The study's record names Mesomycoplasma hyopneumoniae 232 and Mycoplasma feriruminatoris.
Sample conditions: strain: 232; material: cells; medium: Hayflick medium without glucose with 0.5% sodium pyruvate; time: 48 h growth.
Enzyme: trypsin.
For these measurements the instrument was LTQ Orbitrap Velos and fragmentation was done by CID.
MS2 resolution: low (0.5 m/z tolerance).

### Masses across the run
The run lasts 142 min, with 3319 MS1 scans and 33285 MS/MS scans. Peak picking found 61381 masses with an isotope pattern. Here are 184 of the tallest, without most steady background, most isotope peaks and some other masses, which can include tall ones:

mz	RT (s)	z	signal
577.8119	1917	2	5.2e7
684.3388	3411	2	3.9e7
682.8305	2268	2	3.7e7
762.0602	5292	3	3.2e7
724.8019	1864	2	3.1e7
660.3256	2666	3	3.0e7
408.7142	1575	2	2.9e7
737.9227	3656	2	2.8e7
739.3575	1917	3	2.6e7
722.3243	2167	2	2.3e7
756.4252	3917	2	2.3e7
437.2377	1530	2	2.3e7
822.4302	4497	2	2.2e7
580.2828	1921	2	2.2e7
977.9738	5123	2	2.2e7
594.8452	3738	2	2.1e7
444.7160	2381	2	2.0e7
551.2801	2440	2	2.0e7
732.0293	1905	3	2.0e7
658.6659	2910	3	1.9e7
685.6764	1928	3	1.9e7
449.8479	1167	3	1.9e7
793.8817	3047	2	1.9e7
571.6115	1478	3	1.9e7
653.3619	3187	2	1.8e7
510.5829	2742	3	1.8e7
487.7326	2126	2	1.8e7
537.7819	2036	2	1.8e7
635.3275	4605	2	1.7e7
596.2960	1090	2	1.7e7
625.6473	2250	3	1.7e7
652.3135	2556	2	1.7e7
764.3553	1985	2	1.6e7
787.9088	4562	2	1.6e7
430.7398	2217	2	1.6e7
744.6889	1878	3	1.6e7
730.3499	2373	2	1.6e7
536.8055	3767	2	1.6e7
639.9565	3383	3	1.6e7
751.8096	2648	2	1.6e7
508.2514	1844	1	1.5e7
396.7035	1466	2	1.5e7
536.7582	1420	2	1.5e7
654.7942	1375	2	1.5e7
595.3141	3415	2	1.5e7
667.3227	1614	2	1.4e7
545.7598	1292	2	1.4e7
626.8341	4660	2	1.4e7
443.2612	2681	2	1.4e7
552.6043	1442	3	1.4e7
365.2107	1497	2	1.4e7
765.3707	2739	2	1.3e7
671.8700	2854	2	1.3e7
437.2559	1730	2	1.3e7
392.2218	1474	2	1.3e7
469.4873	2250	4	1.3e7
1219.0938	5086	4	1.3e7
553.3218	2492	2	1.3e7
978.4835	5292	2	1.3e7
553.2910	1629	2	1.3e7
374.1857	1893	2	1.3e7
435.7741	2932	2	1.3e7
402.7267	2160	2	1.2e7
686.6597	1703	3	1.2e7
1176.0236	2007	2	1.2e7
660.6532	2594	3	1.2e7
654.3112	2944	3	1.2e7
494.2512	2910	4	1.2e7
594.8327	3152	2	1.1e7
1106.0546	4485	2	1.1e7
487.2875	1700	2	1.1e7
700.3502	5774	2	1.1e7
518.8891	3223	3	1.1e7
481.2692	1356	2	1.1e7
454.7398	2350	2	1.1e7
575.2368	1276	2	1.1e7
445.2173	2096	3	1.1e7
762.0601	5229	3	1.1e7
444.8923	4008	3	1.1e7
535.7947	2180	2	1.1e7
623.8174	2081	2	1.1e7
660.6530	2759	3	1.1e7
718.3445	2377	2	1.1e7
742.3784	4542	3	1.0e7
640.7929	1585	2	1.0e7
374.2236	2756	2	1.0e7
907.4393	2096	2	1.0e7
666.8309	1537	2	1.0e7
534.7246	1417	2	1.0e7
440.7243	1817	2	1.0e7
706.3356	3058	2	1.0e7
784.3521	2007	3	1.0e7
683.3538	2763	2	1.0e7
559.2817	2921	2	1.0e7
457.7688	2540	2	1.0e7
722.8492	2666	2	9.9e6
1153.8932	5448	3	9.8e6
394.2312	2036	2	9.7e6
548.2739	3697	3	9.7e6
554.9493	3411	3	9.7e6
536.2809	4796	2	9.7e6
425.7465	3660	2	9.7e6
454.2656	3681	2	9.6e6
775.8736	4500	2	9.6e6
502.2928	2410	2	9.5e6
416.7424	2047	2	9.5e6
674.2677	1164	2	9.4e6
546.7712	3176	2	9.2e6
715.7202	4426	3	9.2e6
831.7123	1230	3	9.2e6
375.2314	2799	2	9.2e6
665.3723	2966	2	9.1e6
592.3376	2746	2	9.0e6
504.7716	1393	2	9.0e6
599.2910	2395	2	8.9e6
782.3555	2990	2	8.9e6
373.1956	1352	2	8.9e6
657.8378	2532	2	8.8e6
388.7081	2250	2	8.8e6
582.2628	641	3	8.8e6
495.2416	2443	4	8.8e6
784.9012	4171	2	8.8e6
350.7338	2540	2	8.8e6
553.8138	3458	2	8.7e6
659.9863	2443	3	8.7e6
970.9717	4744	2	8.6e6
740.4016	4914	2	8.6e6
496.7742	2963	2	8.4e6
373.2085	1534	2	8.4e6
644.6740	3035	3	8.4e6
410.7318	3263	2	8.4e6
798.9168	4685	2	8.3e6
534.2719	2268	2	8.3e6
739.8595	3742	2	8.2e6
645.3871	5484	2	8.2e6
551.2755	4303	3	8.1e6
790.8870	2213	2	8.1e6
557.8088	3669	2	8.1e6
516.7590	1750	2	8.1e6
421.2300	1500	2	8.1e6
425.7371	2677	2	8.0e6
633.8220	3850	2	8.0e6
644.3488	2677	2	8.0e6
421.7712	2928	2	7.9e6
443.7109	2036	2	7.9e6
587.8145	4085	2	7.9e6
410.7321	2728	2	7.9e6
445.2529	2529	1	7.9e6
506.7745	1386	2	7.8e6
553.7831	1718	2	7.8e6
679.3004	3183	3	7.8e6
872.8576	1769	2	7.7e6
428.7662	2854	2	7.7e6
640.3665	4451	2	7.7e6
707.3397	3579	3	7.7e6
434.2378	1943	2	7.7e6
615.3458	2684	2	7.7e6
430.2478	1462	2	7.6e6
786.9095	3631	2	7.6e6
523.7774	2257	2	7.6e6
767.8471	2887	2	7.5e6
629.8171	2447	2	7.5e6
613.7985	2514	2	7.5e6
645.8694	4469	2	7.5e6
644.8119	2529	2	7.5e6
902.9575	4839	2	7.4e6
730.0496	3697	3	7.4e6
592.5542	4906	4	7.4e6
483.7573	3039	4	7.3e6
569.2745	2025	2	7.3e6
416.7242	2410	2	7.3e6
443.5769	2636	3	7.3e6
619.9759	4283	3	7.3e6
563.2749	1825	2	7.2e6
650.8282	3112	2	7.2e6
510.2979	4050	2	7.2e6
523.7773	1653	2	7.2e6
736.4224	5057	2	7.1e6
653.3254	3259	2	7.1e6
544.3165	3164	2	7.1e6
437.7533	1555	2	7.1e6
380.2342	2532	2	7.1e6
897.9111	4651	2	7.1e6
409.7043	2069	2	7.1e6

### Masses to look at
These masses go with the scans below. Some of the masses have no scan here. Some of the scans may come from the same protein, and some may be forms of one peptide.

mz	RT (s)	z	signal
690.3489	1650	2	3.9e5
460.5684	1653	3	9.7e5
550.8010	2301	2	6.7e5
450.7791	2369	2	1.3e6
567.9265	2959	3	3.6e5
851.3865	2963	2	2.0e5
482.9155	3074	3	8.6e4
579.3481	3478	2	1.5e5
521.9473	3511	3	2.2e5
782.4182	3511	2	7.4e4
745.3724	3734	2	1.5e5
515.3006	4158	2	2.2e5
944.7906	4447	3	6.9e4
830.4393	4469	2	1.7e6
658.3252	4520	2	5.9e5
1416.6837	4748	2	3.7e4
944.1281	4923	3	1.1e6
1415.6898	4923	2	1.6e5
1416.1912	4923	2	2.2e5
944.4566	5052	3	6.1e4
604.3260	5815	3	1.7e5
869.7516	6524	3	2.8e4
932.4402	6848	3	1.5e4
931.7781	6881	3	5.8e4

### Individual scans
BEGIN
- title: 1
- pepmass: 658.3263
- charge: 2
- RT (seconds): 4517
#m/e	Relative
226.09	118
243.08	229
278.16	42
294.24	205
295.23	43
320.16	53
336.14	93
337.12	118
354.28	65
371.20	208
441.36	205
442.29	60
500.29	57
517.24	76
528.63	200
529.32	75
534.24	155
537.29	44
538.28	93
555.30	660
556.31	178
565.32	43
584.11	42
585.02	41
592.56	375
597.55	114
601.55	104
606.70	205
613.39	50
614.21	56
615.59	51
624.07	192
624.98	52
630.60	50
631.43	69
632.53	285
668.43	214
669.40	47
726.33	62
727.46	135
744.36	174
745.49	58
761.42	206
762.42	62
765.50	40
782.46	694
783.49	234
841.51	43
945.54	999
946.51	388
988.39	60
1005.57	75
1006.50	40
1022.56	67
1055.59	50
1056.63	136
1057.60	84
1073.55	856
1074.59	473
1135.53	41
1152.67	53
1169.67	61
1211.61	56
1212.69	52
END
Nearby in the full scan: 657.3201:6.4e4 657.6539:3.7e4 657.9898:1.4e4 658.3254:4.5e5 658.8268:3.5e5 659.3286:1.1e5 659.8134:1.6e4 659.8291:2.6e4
Proposed peptides: {"NQQYNINFFK": 0.99}
Peak assignments:
ion	m/z
y2 +FK	294.24
y3 +F	441.36
y4 +N	555.30
y5 +I	668.43
y6 +N	782.46
y7 +Y	945.54
y8 +Q	1073.55
y9++ +Q	601.55
b2 +NQ	243.08
b3 +Q	371.20
b4 +Y	534.24
b6 +NI	761.42
b8 +NF	1022.56
b9 +F	1169.67
y4-NH3	538.28
y6-NH3	765.50
y8-H2O	1055.59
y8-NH3	1056.63
b2-NH3	226.09
b3-NH3	354.28
b4-NH3	517.24
b6-NH3	744.36
b8-NH3	1005.57
b9-NH3	1152.67
y3 isotope	442.29
y4 isotope	556.31
y5 isotope	669.40
b6-NH3 isotope	745.49
b6 isotope	762.42
y6 isotope	783.49
y7 isotope	946.51
b8-NH3 isotope	1006.50
y8-NH3 isotope	1057.60
y8 isotope	1074.59

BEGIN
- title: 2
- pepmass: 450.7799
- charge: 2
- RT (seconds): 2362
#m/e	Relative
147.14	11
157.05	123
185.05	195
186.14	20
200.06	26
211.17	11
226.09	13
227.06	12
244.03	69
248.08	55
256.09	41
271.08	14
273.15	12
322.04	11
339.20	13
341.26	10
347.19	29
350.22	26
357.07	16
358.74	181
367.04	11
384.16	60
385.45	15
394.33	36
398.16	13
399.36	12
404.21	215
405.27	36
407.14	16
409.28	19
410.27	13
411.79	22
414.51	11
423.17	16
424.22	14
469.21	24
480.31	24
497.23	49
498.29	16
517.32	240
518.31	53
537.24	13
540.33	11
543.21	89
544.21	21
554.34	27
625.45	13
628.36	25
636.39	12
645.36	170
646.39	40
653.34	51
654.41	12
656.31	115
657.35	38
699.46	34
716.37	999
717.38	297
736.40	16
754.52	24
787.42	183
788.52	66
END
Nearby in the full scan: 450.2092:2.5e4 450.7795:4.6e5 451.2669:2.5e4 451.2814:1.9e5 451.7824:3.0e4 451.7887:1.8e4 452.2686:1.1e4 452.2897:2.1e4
Proposed peptides: {"LAAQLGVTK": 0.99}
Peak assignments:
ion	m/z
y2 +TK	248.08
y3 +V	347.19
y4 +G	404.21
y5 +L	517.32
y6 +Q	645.36
y7 +A	716.37
y7++	358.74
y8 +A	787.42
y8++	394.33
b2 +LA	185.05
b3 +A	256.09
b4 +Q	384.16
b5 +L	497.23
b6 +G	554.34
b7 +V	653.34
b8 +T	754.52
y6-NH3	628.36
b5-NH3	480.31
a2	157.05
y4 isotope	405.27
b5 isotope	498.29
y5 isotope	518.31
y6 isotope	646.39
b7 isotope	654.41
y7 isotope	717.38
y8 isotope	788.52

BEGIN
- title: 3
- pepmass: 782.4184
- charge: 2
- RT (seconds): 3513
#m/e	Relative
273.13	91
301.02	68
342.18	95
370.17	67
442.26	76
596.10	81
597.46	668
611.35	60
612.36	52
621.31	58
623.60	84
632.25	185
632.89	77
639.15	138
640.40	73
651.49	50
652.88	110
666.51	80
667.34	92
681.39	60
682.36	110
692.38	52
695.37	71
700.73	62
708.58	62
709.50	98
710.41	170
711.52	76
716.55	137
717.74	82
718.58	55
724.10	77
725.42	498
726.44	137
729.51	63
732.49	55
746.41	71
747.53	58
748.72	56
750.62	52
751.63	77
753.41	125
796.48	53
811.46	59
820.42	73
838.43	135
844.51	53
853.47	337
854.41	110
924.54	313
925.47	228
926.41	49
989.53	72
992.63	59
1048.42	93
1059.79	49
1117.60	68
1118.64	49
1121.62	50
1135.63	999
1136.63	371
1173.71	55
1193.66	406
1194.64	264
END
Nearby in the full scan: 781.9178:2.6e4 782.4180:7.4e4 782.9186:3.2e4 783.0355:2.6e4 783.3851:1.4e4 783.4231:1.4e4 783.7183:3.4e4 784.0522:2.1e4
Proposed peptides: {"NWKPIGDLNEHLK": 0.99}
Peak assignments:
ion	m/z
y5	640.40
y6 +L	753.41
y8 +GD	925.47
y10 +PI	1135.63
y11++ +K	632.25
y12++ +W	725.42
b2 +NW	301.02
b7	811.46
b8 +L	924.54
b11++ +NEH	652.88
b12++ +L	709.50
y10-H2O	1117.60
y12-H2O++	716.55
b5-H2O	621.31
a2	273.13
a5	611.35
y8 isotope	926.41
y10 isotope	1136.63

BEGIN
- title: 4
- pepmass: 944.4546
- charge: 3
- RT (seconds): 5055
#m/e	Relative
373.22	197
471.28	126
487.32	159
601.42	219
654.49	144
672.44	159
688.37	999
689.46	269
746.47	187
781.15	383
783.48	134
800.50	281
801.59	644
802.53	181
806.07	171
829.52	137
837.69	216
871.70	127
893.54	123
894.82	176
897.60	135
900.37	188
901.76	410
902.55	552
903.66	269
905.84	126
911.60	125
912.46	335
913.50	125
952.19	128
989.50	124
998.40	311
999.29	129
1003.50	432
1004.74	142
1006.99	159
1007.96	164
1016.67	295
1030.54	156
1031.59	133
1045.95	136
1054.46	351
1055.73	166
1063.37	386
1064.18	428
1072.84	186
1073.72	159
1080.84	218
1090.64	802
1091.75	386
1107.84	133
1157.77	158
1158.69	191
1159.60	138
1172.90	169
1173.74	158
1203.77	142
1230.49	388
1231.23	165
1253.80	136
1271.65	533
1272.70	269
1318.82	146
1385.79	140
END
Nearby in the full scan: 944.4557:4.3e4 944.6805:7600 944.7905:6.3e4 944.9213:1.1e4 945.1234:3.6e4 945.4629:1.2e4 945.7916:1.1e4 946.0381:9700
Proposed peptides: {"N[Deamidated]LENSLQETQINQDISTTISNNPEK": 0.75, "NLEN[Deamidated]SLQETQINQDISTTISNNPEK": 0.15}
Same sequence; the site is what is uncertain.
Peak assignments for the leading candidate:
ion	m/z
y3 +PEK	373.22
y4 +N	487.32
y5 +N	601.42
y6 +S	688.37
y7 +I	801.59
y8 +T	902.55
y9 +T	1003.50
y10 +S	1090.64
y11 +I	1203.77
y12 +D	1318.82
y14++ +NQ	781.15
y15++ +I	837.69
y16++ +Q	901.76
y17++ +T	952.19
y18++ +E	1016.67
y19++ +Q	1080.84
b6	672.44
b7 +Q	800.50
b9 +ET	1030.54
b10 +Q	1158.69
b11 +I	1271.65
b12 +N	1385.79
b15++ +QDI	871.70
b19++	1072.84
b22++ +SNN	1230.49
b6-H2O	654.49
b8-NH3	912.46
b14-H2O++	806.07
b7-NH3 or y7-H2O	783.48
y6 isotope	689.46
y7 isotope	802.53
y8 isotope	903.66
b8-NH3 isotope	913.50
y10 isotope	1091.75
b10 isotope	1159.60
b11 isotope	1272.70

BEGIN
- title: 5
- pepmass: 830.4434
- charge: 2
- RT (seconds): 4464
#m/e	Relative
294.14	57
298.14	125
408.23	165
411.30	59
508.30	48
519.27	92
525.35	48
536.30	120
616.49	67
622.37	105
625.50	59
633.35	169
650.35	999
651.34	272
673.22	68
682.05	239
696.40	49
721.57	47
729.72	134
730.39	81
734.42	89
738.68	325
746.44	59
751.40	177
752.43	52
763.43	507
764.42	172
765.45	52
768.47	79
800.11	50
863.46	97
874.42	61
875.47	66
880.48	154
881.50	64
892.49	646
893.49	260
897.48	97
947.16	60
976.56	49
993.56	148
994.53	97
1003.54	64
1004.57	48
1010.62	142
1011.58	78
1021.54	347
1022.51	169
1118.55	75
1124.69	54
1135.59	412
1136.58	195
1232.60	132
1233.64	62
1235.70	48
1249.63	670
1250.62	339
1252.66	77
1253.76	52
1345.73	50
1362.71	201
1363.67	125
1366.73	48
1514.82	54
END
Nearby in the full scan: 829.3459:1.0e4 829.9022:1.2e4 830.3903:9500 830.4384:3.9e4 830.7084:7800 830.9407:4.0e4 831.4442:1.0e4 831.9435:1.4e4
Proposed peptides: {"ALLLNNEEINQNFK": 0.90}
Peak assignments:
ion	m/z
y2 +FK	294.14
y3 +N	408.23
y4 +Q	536.30
y5 +N	650.35
y6 +I	763.43
y7 +E	892.49
y8 +E	1021.54
y9 +N	1135.59
y10 +N	1249.63
y10++	625.50
y11 +L	1362.71
y11++	682.05
y12++ +L	738.68
b3 +ALL	298.14
b4 +L	411.30
b5 +N	525.35
b7 +NE	768.47
b8 +E	897.48
b9 +I	1010.62
b10 +N	1124.69
b11 +Q	1252.66
b12 +N	1366.73
y4-NH3	519.27
y5-NH3	633.35
y6-NH3	746.44
y7-H2O	874.42
y7-NH3	875.47
y8-H2O	1003.54
y9-NH3	1118.55
y10-NH3	1232.60
y11-NH3	1345.73
b5-NH3	508.30
b6-NH3	622.37
b7-NH3	751.40
b8-NH3	880.48
b9-NH3	993.56
b11-NH3	1235.70
y5 isotope	651.34
b7-NH3 isotope	752.43
y6 isotope	764.42
b8-NH3 isotope	881.50
y7 isotope	893.49
b9-NH3 isotope	994.53
b9 isotope	1011.58
y8 isotope	1022.51
y9 isotope	1136.58
y10-NH3 isotope	1233.64
y10 isotope	1250.62
b11 isotope	1253.76
y11 isotope	1363.67

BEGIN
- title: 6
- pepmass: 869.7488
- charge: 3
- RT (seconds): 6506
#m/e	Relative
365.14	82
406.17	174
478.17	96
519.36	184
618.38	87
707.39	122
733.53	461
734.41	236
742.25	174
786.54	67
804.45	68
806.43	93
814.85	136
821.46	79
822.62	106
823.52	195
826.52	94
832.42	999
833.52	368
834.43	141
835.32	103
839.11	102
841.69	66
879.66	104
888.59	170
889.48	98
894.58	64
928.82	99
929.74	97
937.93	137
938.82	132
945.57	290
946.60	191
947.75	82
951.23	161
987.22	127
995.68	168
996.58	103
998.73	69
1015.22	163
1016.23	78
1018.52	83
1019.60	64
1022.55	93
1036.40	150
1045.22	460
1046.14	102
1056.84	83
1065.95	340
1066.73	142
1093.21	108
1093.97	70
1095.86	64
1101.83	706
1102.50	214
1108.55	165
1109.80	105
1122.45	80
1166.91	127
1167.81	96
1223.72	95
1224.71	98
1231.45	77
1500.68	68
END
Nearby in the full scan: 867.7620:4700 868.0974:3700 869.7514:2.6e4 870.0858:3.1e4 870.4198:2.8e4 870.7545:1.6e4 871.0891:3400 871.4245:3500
Proposed peptides: {"SNYLTQNSQANYDYIVDVLMQK": 0.99}
Peak assignments:
ion	m/z
y3 +MQK	406.17
y4 +L	519.36
y5 +V	618.38
y6 +D	733.53
y7 +V	832.42
y8 +I	945.57
y9 +Y	1108.55
y10 +D	1223.72
y12 +NY	1500.68
y13++ +A	786.54
y16++ +NSQ	951.23
y17++ +Q	1015.22
y18++ +T	1065.95
y19++ +L	1122.45
b3 +SNY	365.14
b4 +L	478.17
b6 +TQ	707.39
b7 +N	821.46
b9 +SQ	1036.40
b15++	888.59
b16++ +V	937.93
b17++ +D	995.68
b18++ +V	1045.22
b19++ +L	1101.83
b20++ +M	1166.91
b21++ +Q	1231.45
b7-NH3	804.45
b9-H2O	1018.52
y6 isotope	734.41
y7 isotope	833.52
y8 isotope	946.60
b9-H2O isotope	1019.60

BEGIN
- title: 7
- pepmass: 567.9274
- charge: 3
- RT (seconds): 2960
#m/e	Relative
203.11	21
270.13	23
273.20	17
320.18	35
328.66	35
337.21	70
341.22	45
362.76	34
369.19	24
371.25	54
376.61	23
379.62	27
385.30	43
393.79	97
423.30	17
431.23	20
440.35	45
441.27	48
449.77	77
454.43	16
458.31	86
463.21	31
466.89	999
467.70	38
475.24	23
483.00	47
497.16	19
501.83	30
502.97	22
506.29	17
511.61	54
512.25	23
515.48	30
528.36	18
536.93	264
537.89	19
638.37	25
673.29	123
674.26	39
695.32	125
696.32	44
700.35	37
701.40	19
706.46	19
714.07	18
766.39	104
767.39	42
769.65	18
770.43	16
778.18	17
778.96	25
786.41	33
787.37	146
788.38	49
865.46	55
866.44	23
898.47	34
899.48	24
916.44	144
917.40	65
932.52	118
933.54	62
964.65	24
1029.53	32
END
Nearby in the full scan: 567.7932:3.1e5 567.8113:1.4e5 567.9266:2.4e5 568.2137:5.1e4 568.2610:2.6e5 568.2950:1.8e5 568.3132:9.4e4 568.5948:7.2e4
Proposed peptides: {"RC[Carbamidomethyl]NNQLESYNFEK": 0.99}
Peak assignments:
ion	m/z
y5	700.35
y6 +S	787.37
y7 +E	916.44
y8 +L	1029.53
y8++	515.48
b5	673.29
b6 +L	786.41
b6++	393.79
b7++ +E	458.31
b8++ +S	501.83
b5 isotope	674.26
y5 isotope	701.40
y6 isotope	788.38
y7 isotope	917.40

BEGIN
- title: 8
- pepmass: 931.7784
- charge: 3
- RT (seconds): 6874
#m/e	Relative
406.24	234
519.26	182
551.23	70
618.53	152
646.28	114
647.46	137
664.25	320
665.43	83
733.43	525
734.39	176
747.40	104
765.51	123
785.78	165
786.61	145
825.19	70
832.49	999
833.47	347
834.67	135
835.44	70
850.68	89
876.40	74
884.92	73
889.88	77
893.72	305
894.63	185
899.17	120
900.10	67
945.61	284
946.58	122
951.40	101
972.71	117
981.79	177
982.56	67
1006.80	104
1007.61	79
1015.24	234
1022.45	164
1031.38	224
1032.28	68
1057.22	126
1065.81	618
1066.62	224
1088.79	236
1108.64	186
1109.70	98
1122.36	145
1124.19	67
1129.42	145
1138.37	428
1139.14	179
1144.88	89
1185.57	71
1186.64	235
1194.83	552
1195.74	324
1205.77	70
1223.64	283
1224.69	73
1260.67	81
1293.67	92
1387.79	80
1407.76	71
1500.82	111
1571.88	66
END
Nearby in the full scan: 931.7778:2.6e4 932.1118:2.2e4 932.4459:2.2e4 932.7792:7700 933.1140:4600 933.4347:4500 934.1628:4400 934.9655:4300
Against scan 6, this peptide measures about 186.09 Da heavier. The peaks in common include that scan's y8, y9, y10, y12, y16++, y17++, y18++ and y19++. Shifted by that mass, divided by the ion's charge: that scan's b3 to 551.23 (b4 here), b4 to 664.25 (b5 here), b15++ to 981.79 (b16++ here), b16++ to 1031.38 (b17++ here), b17++ to 1088.79 (b18++ here).
Proposed peptides: {"WSNYLTQNSQANYDYIVDVLMQK": 0.99}
Peak assignments:
ion	m/z
y3 +MQK	406.24
y4 +L	519.26
y5 +V	618.53
y6 +D	733.43
y7 +V	832.49
y8 +I	945.61
y9 +Y	1108.64
y10 +D	1223.64
y12 +NY	1500.82
y13 +A	1571.88
y14++ +Q	850.68
y15++ +S	893.72
y16++ +N	951.40
y17++ +Q	1015.24
y18++ +T	1065.81
y19++ +L	1122.36
y21++ +NY	1260.67
b4	551.23
b5 +L	664.25
b6 +T	765.51
b11	1293.67
b11++	647.46
b12 +N	1407.76
b16++	981.79
b17++ +V	1031.38
b18++ +D	1088.79
b19++ +V	1138.37
b20++ +L	1194.83
y10-H2O	1205.77
y15-H2O++	884.92
b5-H2O	646.28
b6-H2O	747.40
b7-NH3	876.40
b16-H2O++	972.71
b20-H2O++	1185.57
b5 isotope	665.43
y6 isotope	734.39
y7 isotope	833.47
y8 isotope	946.58
y9 isotope	1109.70
y10 isotope	1224.69

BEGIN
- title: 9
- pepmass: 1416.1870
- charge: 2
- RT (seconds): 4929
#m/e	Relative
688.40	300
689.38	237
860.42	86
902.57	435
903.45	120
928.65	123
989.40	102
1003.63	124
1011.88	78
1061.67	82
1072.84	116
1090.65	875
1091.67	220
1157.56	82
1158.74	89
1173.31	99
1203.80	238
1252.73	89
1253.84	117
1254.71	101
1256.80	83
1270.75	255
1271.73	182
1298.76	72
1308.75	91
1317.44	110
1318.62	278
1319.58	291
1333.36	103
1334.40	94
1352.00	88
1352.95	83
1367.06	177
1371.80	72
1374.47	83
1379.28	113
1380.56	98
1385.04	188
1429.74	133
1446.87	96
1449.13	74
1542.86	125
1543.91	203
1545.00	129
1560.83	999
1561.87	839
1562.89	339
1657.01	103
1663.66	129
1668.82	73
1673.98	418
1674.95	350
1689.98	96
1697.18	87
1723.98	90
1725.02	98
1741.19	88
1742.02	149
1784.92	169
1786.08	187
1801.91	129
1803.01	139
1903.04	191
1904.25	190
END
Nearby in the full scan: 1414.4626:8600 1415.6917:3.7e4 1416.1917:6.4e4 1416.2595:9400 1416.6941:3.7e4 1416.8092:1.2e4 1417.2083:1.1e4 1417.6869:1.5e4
Proposed peptides: {"NLENSLQETQINQDISTTISNNPEK selected as M+1": 0.65, "NLEN[Deamidated]SLQETQINQDISTTISNNPEK": 0.10, "anything else": 0.25}
A deamidated peptide is hard to tell from a heavier isotope of the unmodified one.
Peak assignments for the leading candidate:
ion	m/z
y6	688.40
y8 +TI	902.57
y9 +T	1003.63
y10 +S	1090.65
y11 +I	1203.80
y12 +D	1318.62
y13 +Q	1446.87
y14 +N	1560.83
y15 +I	1673.98
y16 +Q	1801.91
y17 +T	1903.04
b8	928.65
b10 +TQ	1157.56
b11 +I	1270.75
y13-NH3	1429.74
y14-H2O	1542.86
b11-H2O	1252.73
b15-NH3	1723.98
y8 isotope	903.45
y10 isotope	1091.67
b11 isotope	1271.73
y14 isotope	1561.87
y15 isotope	1674.95
b15-NH3 isotope	1725.02
y16 isotope	1803.01

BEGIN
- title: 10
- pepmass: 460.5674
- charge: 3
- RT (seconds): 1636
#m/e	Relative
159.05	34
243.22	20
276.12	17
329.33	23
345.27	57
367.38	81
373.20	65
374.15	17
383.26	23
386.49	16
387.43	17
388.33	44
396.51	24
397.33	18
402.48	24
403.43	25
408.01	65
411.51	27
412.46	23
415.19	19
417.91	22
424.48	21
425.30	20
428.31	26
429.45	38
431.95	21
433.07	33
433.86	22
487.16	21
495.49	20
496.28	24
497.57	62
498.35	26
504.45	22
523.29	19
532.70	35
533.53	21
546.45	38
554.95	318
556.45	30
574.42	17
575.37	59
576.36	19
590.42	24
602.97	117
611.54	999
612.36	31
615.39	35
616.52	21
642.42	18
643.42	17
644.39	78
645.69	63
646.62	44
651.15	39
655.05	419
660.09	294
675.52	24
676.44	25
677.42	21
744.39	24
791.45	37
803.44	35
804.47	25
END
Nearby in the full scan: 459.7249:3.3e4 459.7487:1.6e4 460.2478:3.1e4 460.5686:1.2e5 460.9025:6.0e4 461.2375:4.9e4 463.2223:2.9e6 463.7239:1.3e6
Proposed peptides: {"ASINHLENQPEK": 0.99}
Peak assignments:
ion	m/z
y3 +PEK	373.20
y5 +NQ	615.39
y6 +E	744.39
y9++ +NHL	554.95
y10++ +I	611.54
y11++ +S	655.05
b2 +AS	159.05
y3 isotope	374.15

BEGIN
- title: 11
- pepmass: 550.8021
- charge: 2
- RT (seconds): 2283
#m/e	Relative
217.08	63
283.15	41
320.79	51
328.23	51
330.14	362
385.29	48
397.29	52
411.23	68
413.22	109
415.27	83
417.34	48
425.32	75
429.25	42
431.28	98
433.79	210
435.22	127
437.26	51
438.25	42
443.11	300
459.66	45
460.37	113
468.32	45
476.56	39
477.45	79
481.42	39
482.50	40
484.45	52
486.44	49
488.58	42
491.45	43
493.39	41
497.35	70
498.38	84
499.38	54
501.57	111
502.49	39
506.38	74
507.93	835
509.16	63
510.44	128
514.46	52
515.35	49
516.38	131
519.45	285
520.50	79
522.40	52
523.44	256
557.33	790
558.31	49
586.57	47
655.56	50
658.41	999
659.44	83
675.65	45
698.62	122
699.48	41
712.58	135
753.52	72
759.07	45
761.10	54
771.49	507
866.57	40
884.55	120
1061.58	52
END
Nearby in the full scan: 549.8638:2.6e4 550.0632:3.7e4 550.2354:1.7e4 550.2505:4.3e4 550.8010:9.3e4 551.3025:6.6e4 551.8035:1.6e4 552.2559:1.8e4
Proposed peptides: {"TDILTPGQQK": 0.99}
Peak assignments:
ion	m/z
y4	460.37
y5 +P	557.33
y6 +T	658.41
y7 +L	771.49
y8 +I	884.55
b2 +TD	217.08
b3 +I	330.14
y3-H2O	385.29
y7-H2O	753.52
y8-H2O	866.57
y8-H2O++	433.79
b4-H2O	425.32
a4	415.27
a5	516.38
y8++ or b4	443.11
y5 isotope	558.31
y6 isotope	659.44

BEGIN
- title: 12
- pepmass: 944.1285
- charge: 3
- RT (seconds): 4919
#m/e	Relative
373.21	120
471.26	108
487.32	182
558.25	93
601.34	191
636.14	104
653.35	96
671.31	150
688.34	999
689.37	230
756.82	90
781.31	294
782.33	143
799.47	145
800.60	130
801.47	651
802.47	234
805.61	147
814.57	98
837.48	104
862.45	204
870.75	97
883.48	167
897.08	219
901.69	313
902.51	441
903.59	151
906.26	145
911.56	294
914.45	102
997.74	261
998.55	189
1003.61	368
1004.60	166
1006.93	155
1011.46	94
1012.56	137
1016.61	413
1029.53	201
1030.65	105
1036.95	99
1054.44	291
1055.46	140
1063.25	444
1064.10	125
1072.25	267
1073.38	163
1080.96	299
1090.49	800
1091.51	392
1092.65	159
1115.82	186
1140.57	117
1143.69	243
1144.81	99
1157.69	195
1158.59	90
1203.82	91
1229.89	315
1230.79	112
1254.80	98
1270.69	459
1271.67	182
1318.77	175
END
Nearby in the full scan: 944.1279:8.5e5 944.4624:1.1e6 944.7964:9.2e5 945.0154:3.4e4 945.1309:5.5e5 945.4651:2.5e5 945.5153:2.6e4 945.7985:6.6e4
Proposed peptides: {"NLENSLQETQINQDISTTISNNPEK": 0.99}
Peak assignments:
ion	m/z
y3 +PEK	373.21
y4 +N	487.32
y5 +N	601.34
y6 +S	688.34
y7 +I	801.47
y8 +T	902.51
y9 +T	1003.61
y10 +S	1090.49
y11 +I	1203.82
y12 +D	1318.77
y15++ +INQ	837.48
y16++ +Q	901.69
y18++ +ET	1016.61
b4	471.26
b5 +S	558.25
b7 +LQ	799.47
b9 +ET	1029.53
b10 +Q	1157.69
b11 +I	1270.69
b13++ +NQ	756.82
b14++ +D	814.57
b16++ +IS	914.45
b20++	1115.82
b22++ +NN	1229.89
b6-H2O	653.35
b9-NH3	1012.56
b10-NH3	1140.57
b14-H2O++	805.61
b19-H2O++	1063.25
b6 or y6-NH3	671.31
y6 isotope	689.37
y7 isotope	802.47
y8 isotope	903.59
y9 isotope	1004.60
b9 isotope	1030.65
y10 isotope	1091.51
b10 isotope	1158.59
b11 isotope	1271.67

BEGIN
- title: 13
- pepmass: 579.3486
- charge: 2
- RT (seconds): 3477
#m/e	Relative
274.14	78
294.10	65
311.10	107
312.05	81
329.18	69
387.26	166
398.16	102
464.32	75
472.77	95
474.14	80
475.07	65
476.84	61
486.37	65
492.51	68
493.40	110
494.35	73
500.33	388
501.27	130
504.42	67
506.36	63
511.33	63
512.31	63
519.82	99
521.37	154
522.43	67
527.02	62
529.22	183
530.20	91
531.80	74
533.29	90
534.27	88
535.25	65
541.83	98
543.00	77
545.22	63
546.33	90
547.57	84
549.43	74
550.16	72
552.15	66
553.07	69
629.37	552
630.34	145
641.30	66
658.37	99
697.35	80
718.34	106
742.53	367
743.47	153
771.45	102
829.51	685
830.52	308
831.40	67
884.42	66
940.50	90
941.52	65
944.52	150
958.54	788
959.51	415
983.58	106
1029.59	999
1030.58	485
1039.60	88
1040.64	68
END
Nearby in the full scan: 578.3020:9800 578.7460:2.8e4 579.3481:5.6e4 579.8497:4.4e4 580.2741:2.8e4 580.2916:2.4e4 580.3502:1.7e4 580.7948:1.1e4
Proposed peptides: {"KAESLEILVR": 0.99}
Peak assignments:
ion	m/z
y2 +VR	274.14
y3 +L	387.26
y4 +I	500.33
y5 +E	629.37
y6 +L	742.53
y7 +S	829.51
y8 +E	958.54
y9 +A	1029.59
b3 +KAE	329.18
b5 +SL	529.22
b6 +E	658.37
b7 +I	771.45
b8 +L	884.42
b9 +V	983.58
y8-H2O	940.50
b3-H2O	311.10
b4-H2O	398.16
b5-H2O	511.33
b5-NH3	512.31
b6-NH3	641.30
y4 isotope	501.27
y5 isotope	630.34
y6 isotope	743.47
y7 isotope	830.52
y8 isotope	959.51
y9 isotope	1030.58

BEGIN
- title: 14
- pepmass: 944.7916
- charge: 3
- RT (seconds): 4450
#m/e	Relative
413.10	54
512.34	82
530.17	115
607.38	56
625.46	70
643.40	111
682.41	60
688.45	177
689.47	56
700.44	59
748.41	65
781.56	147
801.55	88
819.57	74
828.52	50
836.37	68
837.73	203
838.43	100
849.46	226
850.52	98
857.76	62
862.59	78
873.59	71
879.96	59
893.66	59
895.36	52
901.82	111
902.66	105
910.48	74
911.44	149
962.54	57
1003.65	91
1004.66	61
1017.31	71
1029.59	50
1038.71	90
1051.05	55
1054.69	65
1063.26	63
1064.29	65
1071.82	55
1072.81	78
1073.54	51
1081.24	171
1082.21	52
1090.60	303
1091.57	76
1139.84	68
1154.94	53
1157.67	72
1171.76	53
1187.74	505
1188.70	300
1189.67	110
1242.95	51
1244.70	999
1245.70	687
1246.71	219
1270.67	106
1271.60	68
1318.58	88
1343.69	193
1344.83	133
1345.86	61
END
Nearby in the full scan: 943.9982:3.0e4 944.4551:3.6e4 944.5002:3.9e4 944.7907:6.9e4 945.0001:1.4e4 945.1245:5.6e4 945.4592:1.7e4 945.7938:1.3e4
Proposed peptides: {"NLENSLQETQIN[Deamidated]QDISTTISNNPEK selected as M+1": 0.85, "anything else": 0.15}
Peak assignments:
ion	m/z
y6	688.45
y7 +I	801.55
y9 +TT	1003.65
y10 +S	1090.60
y16++	901.82
y18++ +ET	1017.31
y19++ +Q	1081.24
b9	1029.59
b10 +Q	1157.67
b11 +I	1270.67
b8-H2O	910.48
b8-NH3	911.44
b15-H2O++	862.59
y14++ or b7-H2O	781.56
y6 isotope	689.47
y9 isotope	1004.66
y10 isotope	1091.57
b11 isotope	1271.60

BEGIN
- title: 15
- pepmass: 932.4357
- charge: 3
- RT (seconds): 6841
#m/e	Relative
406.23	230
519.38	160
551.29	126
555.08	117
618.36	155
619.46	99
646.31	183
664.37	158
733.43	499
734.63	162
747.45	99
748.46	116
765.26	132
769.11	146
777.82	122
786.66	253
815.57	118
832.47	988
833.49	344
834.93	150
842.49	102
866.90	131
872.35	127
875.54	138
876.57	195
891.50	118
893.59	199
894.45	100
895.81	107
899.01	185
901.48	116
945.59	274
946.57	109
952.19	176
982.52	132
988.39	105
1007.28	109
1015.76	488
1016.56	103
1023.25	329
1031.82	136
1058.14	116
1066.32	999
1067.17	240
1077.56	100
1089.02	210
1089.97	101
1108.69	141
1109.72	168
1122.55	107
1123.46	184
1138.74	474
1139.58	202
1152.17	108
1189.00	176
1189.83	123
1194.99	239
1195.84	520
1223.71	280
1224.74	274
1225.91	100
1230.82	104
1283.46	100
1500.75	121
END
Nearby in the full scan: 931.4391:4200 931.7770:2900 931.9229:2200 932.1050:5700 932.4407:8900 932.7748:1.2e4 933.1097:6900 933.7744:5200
Proposed peptides: {"WSNYLTQN[Deamidated]SQ[Deamidated]ANYDYIVDVLMQK": 0.40, "WSNYLTQN[Deamidated]SQAN[Deamidated]YDYIVDVLMQK": 0.20, "WSNYLTQNSQAN[Deamidated]YDYIVDVLMQK selected as M+1": 0.10, "WSNYLTQNSQ[Deamidated]AN[Deamidated]YDYIVDVLMQK": 0.10, "anything else": 0.20}
Peak assignments for the leading candidate:
ion	m/z
y3 +MQK	406.23
y4 +L	519.38
y5 +V	618.36
y6 +D	733.43
y7 +V	832.47
y8 +I	945.59
y9 +Y	1108.69
y9++	555.08
y10 +D	1223.71
y12 +NY	1500.75
y13++ +A	786.66
y16++ +N[Deamidated]SQ[Deamidated]	952.19
y17++ +Q	1015.76
y18++ +T	1066.32
b4	551.29
b5 +L	664.37
b6 +T	765.26
b7 +Q	893.59
b16++	982.52
b19++ +VDV	1138.74
b20++ +L	1195.84
b5-H2O	646.31
b6-H2O	747.45
b7-H2O	875.54
b9-H2O	1077.56
b17-H2O++	1023.25
y7 isotope	833.49
y8 isotope	946.57

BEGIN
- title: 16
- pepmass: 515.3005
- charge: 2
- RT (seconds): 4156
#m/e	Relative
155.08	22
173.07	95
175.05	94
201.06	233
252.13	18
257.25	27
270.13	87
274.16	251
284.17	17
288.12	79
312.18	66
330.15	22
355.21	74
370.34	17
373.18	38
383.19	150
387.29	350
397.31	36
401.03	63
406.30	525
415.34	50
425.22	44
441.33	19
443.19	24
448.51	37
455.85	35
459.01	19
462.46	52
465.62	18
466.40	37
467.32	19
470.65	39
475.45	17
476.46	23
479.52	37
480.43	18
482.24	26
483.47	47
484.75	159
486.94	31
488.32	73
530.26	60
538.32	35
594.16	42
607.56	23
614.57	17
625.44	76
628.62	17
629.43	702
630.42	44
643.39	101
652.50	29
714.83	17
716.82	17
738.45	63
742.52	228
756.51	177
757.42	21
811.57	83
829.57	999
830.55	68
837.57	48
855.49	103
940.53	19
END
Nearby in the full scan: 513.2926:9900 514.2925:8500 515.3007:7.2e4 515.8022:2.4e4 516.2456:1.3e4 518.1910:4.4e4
Against scan 13, the neutral mass is about 128.10 Da lighter. The peaks in common include scan 13's y2, y3, y5, y6 and y7. Moved by the same mass: scan 13's b3 to 201.06 (b2 here), b6 to 530.26 (b5 here), b7 to 643.39 (b6 here), b8 to 756.51 (b7 here), b9 to 855.49 (b8 here).
Proposed peptides: {"AESLEILVR": 0.99}
Peak assignments:
ion	m/z
y1 +R	175.05
y2 +V	274.16
y3 +L	387.29
y5 +EI	629.43
y6 +L	742.52
y7 +S	829.57
y7++	415.34
b2 +AE	201.06
b3 +S	288.12
b5 +LE	530.26
b6 +I	643.39
b7 +L	756.51
b8 +V	855.49
y2-NH3	257.25
y7-H2O	811.57
y7-H2O++	406.30
y8-H2O	940.53
b3-H2O	270.13
b4-H2O	383.19
b6-H2O	625.44
b7-H2O	738.45
b8-H2O	837.57
a2	173.07
a4	373.18
y5 isotope	630.42
b7 isotope	757.42
y7 isotope	830.55

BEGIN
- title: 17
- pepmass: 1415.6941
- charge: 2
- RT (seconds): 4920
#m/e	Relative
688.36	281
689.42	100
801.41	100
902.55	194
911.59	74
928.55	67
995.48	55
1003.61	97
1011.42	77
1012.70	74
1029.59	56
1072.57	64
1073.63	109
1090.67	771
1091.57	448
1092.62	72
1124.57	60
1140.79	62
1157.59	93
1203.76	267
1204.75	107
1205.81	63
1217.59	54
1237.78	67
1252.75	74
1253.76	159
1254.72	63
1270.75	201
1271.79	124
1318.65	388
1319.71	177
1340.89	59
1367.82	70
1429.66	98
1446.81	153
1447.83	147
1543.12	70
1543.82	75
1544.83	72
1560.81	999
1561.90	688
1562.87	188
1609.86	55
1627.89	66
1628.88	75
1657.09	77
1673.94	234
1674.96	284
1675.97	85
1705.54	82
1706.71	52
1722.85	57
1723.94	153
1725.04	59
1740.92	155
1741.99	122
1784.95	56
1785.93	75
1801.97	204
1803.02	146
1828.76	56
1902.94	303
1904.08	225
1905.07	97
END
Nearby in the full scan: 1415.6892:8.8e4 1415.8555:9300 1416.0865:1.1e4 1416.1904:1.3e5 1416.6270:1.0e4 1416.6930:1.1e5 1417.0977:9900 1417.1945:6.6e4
The same neutral mass as scan 12, in a different charge state and at about the same time. Recurring here: that scan's b11, y6, y7, y8, y9, y10, y11 and y12.
Proposed peptides: {"NLENSLQETQINQDISTTISNNPEK": 0.99}
Peak assignments:
ion	m/z
y6	688.36
y7 +I	801.41
y8 +T	902.55
y9 +T	1003.61
y10 +S	1090.67
y11 +I	1203.76
y12 +D	1318.65
y13 +Q	1446.81
y14 +N	1560.81
y15 +I	1673.94
y16 +Q	1801.97
y17 +T	1902.94
y22++	1237.78
b8	928.55
b9 +T	1029.59
b10 +Q	1157.59
b11 +I	1270.75
b14 +NQD	1627.89
b15 +I	1740.92
y10-H2O	1072.57
y10-NH3	1073.63
y14-NH3	1543.82
y16-NH3	1784.95
b8-NH3	911.59
b9-H2O	1011.42
b11-H2O	1252.75
b11-NH3	1253.76
b12-NH3	1367.82
b14-H2O	1609.86
b15-H2O	1722.85
b15-NH3	1723.94
y6 isotope	689.42
y10 isotope	1091.57
y11 isotope	1204.75
b11-NH3 isotope	1254.72
b11 isotope	1271.79
y12 isotope	1319.71
y13 isotope	1447.83
y14-NH3 isotope	1544.83
y14 isotope	1561.90
b14 isotope	1628.88
y15 isotope	1674.96
b15-NH3 isotope	1725.04
b15 isotope	1741.99
y16-NH3 isotope	1785.93
y16 isotope	1803.02
y17 isotope	1904.08

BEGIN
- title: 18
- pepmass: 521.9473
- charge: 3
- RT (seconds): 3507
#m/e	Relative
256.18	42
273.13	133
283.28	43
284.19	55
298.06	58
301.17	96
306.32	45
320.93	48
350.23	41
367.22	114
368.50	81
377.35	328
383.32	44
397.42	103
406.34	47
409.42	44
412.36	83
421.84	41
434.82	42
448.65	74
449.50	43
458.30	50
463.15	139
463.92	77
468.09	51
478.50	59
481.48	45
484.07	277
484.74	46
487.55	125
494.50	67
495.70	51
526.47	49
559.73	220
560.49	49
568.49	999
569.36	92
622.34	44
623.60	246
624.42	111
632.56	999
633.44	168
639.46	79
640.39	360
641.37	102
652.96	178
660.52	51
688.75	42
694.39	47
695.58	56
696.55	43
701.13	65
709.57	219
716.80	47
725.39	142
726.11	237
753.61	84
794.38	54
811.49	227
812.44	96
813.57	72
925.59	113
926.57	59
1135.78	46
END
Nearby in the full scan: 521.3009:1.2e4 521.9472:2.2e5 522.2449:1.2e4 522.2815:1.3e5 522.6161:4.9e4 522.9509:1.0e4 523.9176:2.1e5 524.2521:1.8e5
The same neutral mass as scan 3, in a different charge state and at about the same time. Recurring here: scan 3's b11++, b12++, y5, y6, y8, y10, y11++ and y12++.
Proposed peptides: {"NWKPIGDLNEHLK": 0.99}
Peak assignments:
ion	m/z
y3 +HLK	397.42
y5 +NE	640.39
y6 +L	753.61
y6++	377.35
y7++ +D	434.82
y8 +G	925.59
y10 +PI	1135.78
y10++	568.49
y11++ +K	632.56
y12++ +W	725.39
y12+++	484.07
b2 +NW	301.17
b5 +KPI	639.46
b7 +GD	811.49
b7++	406.34
b11++	652.96
b12++ +L	709.57
y6-H2O++	368.50
y11-H2O++	623.60
b2-H2O	283.28
b2-NH3	284.19
b3-NH3	412.36
a2	273.13
b8++ or y8++	463.15
y5 isotope	641.37
b7 isotope	812.44
y8 isotope	926.57

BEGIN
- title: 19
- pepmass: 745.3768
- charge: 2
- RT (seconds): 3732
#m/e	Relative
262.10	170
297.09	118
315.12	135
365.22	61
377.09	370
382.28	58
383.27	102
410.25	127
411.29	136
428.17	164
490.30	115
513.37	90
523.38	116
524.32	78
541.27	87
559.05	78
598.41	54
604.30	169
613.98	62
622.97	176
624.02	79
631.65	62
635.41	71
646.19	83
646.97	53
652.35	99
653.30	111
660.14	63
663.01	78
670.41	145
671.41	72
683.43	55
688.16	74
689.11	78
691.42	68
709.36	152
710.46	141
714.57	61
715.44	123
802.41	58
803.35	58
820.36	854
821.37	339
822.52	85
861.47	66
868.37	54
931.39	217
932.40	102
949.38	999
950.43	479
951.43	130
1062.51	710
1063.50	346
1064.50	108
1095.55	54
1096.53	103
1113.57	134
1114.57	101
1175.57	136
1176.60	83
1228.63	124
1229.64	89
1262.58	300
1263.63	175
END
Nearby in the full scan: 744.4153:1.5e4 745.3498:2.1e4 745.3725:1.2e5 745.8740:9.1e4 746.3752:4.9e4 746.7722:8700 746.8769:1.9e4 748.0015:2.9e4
Proposed peptides: {"LNSLLESENLN[Deamidated]N[Deamidated]K": 0.98}
Peak assignments:
ion	m/z
y2 +N[Deamidated]K	262.10
y3 +N[Deamidated]	377.09
y4 +L	490.30
y5 +N	604.30
y7 +SE	820.36
y8 +E	949.38
y9 +L	1062.51
y10 +L	1175.57
y11 +S	1262.58
y12++ +N	689.11
b3 +LNS	315.12
b4 +L	428.17
b5 +L	541.27
b6 +E	670.41
b10	1113.57
b11 +N[Deamidated]	1228.63
y7-H2O	802.41
y8-H2O	931.39
y11-H2O++	622.97
b3-H2O	297.09
b4-H2O	410.25
b4-NH3	411.29
b5-H2O	523.38
b6-H2O	652.35
b6-NH3	653.30
b8-H2O	868.37
b10-H2O	1095.55
b10-NH3	1096.53
a5	513.37
b6 isotope	671.41
y7 isotope	821.37
y8 isotope	950.43
y9 isotope	1063.50
b10 isotope	1114.57
y10 isotope	1176.60
b11 isotope	1229.64
y11 isotope	1263.63

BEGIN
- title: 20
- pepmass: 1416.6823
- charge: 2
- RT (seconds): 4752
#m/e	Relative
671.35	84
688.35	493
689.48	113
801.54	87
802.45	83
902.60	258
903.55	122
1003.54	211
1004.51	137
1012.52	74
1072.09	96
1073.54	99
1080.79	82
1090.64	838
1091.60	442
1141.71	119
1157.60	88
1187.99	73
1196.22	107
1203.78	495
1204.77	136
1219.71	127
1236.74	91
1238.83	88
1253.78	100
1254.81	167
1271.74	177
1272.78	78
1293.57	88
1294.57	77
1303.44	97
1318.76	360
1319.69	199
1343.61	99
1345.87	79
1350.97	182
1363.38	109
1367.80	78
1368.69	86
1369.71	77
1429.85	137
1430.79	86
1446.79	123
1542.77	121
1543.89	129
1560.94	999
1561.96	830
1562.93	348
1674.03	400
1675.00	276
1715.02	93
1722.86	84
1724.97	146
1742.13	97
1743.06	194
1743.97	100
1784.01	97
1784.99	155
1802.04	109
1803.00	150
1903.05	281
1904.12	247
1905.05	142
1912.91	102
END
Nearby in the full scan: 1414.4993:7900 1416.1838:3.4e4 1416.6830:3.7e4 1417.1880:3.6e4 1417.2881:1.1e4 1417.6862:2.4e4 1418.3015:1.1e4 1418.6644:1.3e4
Proposed peptides: {"NLENSLQ[Deamidated]ETQINQDISTTISNNPEK selected as M+1": 0.55, "NLENSLQETQ[Deamidated]INQDISTTISNNPEK selected as M+1": 0.20, "anything else": 0.25}
Peak assignments for the leading candidate:
ion	m/z
y6	688.35
y7 +I	801.54
y8 +T	902.60
y9 +T	1003.54
y10 +S	1090.64
y11 +I	1203.78
y12 +D	1318.76
y13 +Q	1446.79
y14 +N	1560.94
y15 +I	1674.03
y16 +Q	1802.04
y17 +T	1903.05
b11	1271.74
y10-NH3	1073.54
y16-H2O	1784.01
y16-NH3	1784.99
b9-H2O	1012.52
b10-NH3	1141.71
b11-H2O	1253.78
b11-NH3	1254.81
b12-H2O	1367.80
b12-NH3	1368.69
b15-NH3	1724.97
b17-NH3	1912.91
b6 or y6-NH3	671.35
y6 isotope	689.48
y8 isotope	903.55
y9 isotope	1004.51
y10 isotope	1091.60
y11 isotope	1204.77
b11 isotope	1272.78
y12 isotope	1319.69
b12-NH3 isotope	1369.71
y14 isotope	1561.96
y15 isotope	1675.00
y16 isotope	1803.00
y17 isotope	1904.12

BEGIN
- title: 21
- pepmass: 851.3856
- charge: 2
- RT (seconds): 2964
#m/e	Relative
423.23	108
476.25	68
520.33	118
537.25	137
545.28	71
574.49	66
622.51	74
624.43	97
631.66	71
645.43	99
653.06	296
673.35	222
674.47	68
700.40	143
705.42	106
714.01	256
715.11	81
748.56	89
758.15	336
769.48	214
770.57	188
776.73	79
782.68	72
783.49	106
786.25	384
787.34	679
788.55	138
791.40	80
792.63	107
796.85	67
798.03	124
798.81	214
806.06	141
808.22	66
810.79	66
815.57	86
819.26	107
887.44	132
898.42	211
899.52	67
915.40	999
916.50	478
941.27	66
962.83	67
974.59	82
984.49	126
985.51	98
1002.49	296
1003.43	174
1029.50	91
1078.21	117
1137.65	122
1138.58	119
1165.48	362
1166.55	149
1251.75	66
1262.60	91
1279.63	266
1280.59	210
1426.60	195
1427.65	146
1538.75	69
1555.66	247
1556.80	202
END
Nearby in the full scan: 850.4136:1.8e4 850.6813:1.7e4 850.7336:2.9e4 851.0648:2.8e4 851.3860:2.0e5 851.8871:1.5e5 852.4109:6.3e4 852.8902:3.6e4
The same neutral mass as scan 7, in a different charge state and at about the same time. Shared peaks include scan 7's b5, b6, y5, y6 and y8.
Proposed peptides: {"RC[Carbamidomethyl]NNQLESYNFEK": 0.99}
Peak assignments:
ion	m/z
y3 +FEK	423.23
y4 +N	537.25
y5 +Y	700.40
y6 +S	787.34
y8 +LE	1029.50
b4	545.28
b5 +Q	673.35
b6 +L	786.25
b7 +E	915.40
b8 +S	1002.49
b9 +Y	1165.48
b10 +N	1279.63
b11 +F	1426.60
b11++	714.01
b12 +E	1555.66
y4-NH3	520.33
b8-H2O	984.49
b10-NH3	1262.60
b12-NH3	1538.75
a7	887.44
b7-NH3 or y7-H2O	898.42
b5 isotope	674.47
b8-H2O isotope	985.51
b8 isotope	1003.43
b9 isotope	1166.55
b10 isotope	1280.59
b11 isotope	1427.65
b12 isotope	1556.80

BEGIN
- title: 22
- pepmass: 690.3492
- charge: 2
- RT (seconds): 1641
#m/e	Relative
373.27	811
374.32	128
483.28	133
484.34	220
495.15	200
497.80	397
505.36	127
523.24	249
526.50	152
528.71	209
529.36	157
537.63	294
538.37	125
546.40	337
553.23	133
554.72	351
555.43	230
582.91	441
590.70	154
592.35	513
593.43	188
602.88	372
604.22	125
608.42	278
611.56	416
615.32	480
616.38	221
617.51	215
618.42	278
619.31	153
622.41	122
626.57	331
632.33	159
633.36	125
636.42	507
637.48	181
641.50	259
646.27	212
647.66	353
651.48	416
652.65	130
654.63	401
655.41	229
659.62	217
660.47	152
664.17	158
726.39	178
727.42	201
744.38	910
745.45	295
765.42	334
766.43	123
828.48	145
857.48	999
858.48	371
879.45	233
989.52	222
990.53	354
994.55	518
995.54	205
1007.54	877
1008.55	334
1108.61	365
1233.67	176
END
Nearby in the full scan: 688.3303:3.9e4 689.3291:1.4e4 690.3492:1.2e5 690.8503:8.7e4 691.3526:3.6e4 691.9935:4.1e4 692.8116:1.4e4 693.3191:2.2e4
The same neutral mass as scan 10, in a different charge state and at about the same time. Recurring here: scan 10's y3, y5, y6, y9++ and y10++.
Proposed peptides: {"ASINHLENQPEK": 0.99}
Peak assignments:
ion	m/z
y3 +PEK	373.27
y5 +NQ	615.32
y6 +E	744.38
y7 +L	857.48
y8 +H	994.55
y8++	497.80
y9 +N	1108.61
y9++	554.72
y10++ +I	611.56
b5	523.24
b6 +L	636.42
b7 +E	765.42
b8 +N	879.45
b9 +Q	1007.54
b11 +PE	1233.67
y4-H2O	483.28
y6-H2O	726.39
b5-H2O	505.36
b6-H2O	618.42
b9-H2O	989.52
b9-NH3	990.53
a6 or b11-H2O++	608.42
y3 isotope	374.32
y5 isotope	616.38
b6 isotope	637.48
y6 isotope	745.45
b7 isotope	766.43
y7 isotope	858.48
y8 isotope	995.54
b9 isotope	1008.55

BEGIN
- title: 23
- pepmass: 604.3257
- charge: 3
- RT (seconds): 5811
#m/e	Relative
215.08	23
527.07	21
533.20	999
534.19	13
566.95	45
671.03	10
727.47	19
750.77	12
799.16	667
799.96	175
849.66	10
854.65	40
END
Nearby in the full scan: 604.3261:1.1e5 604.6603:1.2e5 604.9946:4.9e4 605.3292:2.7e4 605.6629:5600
Proposed peptides: {"ITPC[Carbamidomethyl]IWSLISNTHLR": 0.90}
Peak assignments:
ion	m/z
y6	727.47
y13++	799.16
y13+++	533.20
y14+++ +T	566.95
b2 +IT	215.08
y13-H2O+++	527.07

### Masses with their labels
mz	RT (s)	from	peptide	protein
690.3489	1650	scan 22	ASINHLENQPEK	mhp696
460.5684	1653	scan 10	ASINHLENQPEK	mhp696
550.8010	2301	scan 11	TDILTPGQQK	mhp696
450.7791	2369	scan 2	LAAQLGVTK	mhp696
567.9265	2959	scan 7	RC[Carbamidomethyl]NNQLESYNFEK	mhp696
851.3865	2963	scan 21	RC[Carbamidomethyl]NNQLESYNFEK	mhp696
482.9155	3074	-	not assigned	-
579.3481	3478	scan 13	KAESLEILVR	mhp696
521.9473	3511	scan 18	NWKPIGDLNEHLK	mhp696
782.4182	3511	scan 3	NWKPIGDLNEHLK	mhp696
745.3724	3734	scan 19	LNSLLESENLN[Deamidated]N[Deamidated]K	a variant or close relative of mhp696
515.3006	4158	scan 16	AESLEILVR	mhp696
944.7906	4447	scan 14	NLENSLQETQIN[Deamidated]QDISTTISNNPEK selected as M+1	mhp696
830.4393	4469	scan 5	ALLLNNEEINQNFK	mhp696
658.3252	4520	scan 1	NQQYNINFFK	mhp696
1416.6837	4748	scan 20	NLENSLQ[Deamidated]ETQINQDISTTISNNPEK selected as M+1 (uncertain)	mhp696, if the peptide is right
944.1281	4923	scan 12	NLENSLQETQINQDISTTISNNPEK	mhp696
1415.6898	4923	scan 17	NLENSLQETQINQDISTTISNNPEK	mhp696
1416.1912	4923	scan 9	NLENSLQETQINQDISTTISNNPEK selected as M+1 (uncertain)	mhp696, if the peptide is right
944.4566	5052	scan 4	N[Deamidated]LENSLQETQINQDISTTISNNPEK (site uncertain)	mhp696
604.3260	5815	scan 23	ITPC[Carbamidomethyl]IWSLISNTHLR	mhp696
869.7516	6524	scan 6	SNYLTQNSQANYDYIVDVLMQK	mhp696
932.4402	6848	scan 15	WSNYLTQN[Deamidated]SQ[Deamidated]ANYDYIVDVLMQK (modification uncertain)	mhp696
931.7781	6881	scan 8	WSNYLTQNSQANYDYIVDVLMQK	mhp696

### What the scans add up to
- Scans 1, 2, 3, 4, 5, 6, 7, 8, 10, 11, 12, 13, 14, 15, 16, 17, 18, 19, 21, 22 and 23: 14 peptides of ATPase dynein-related AAA domain-containing protein (mhp696, Q5ZZL2, Mesomycoplasma hyopneumoniae) or of its close relatives. Scans 9 and 20 may belong here too.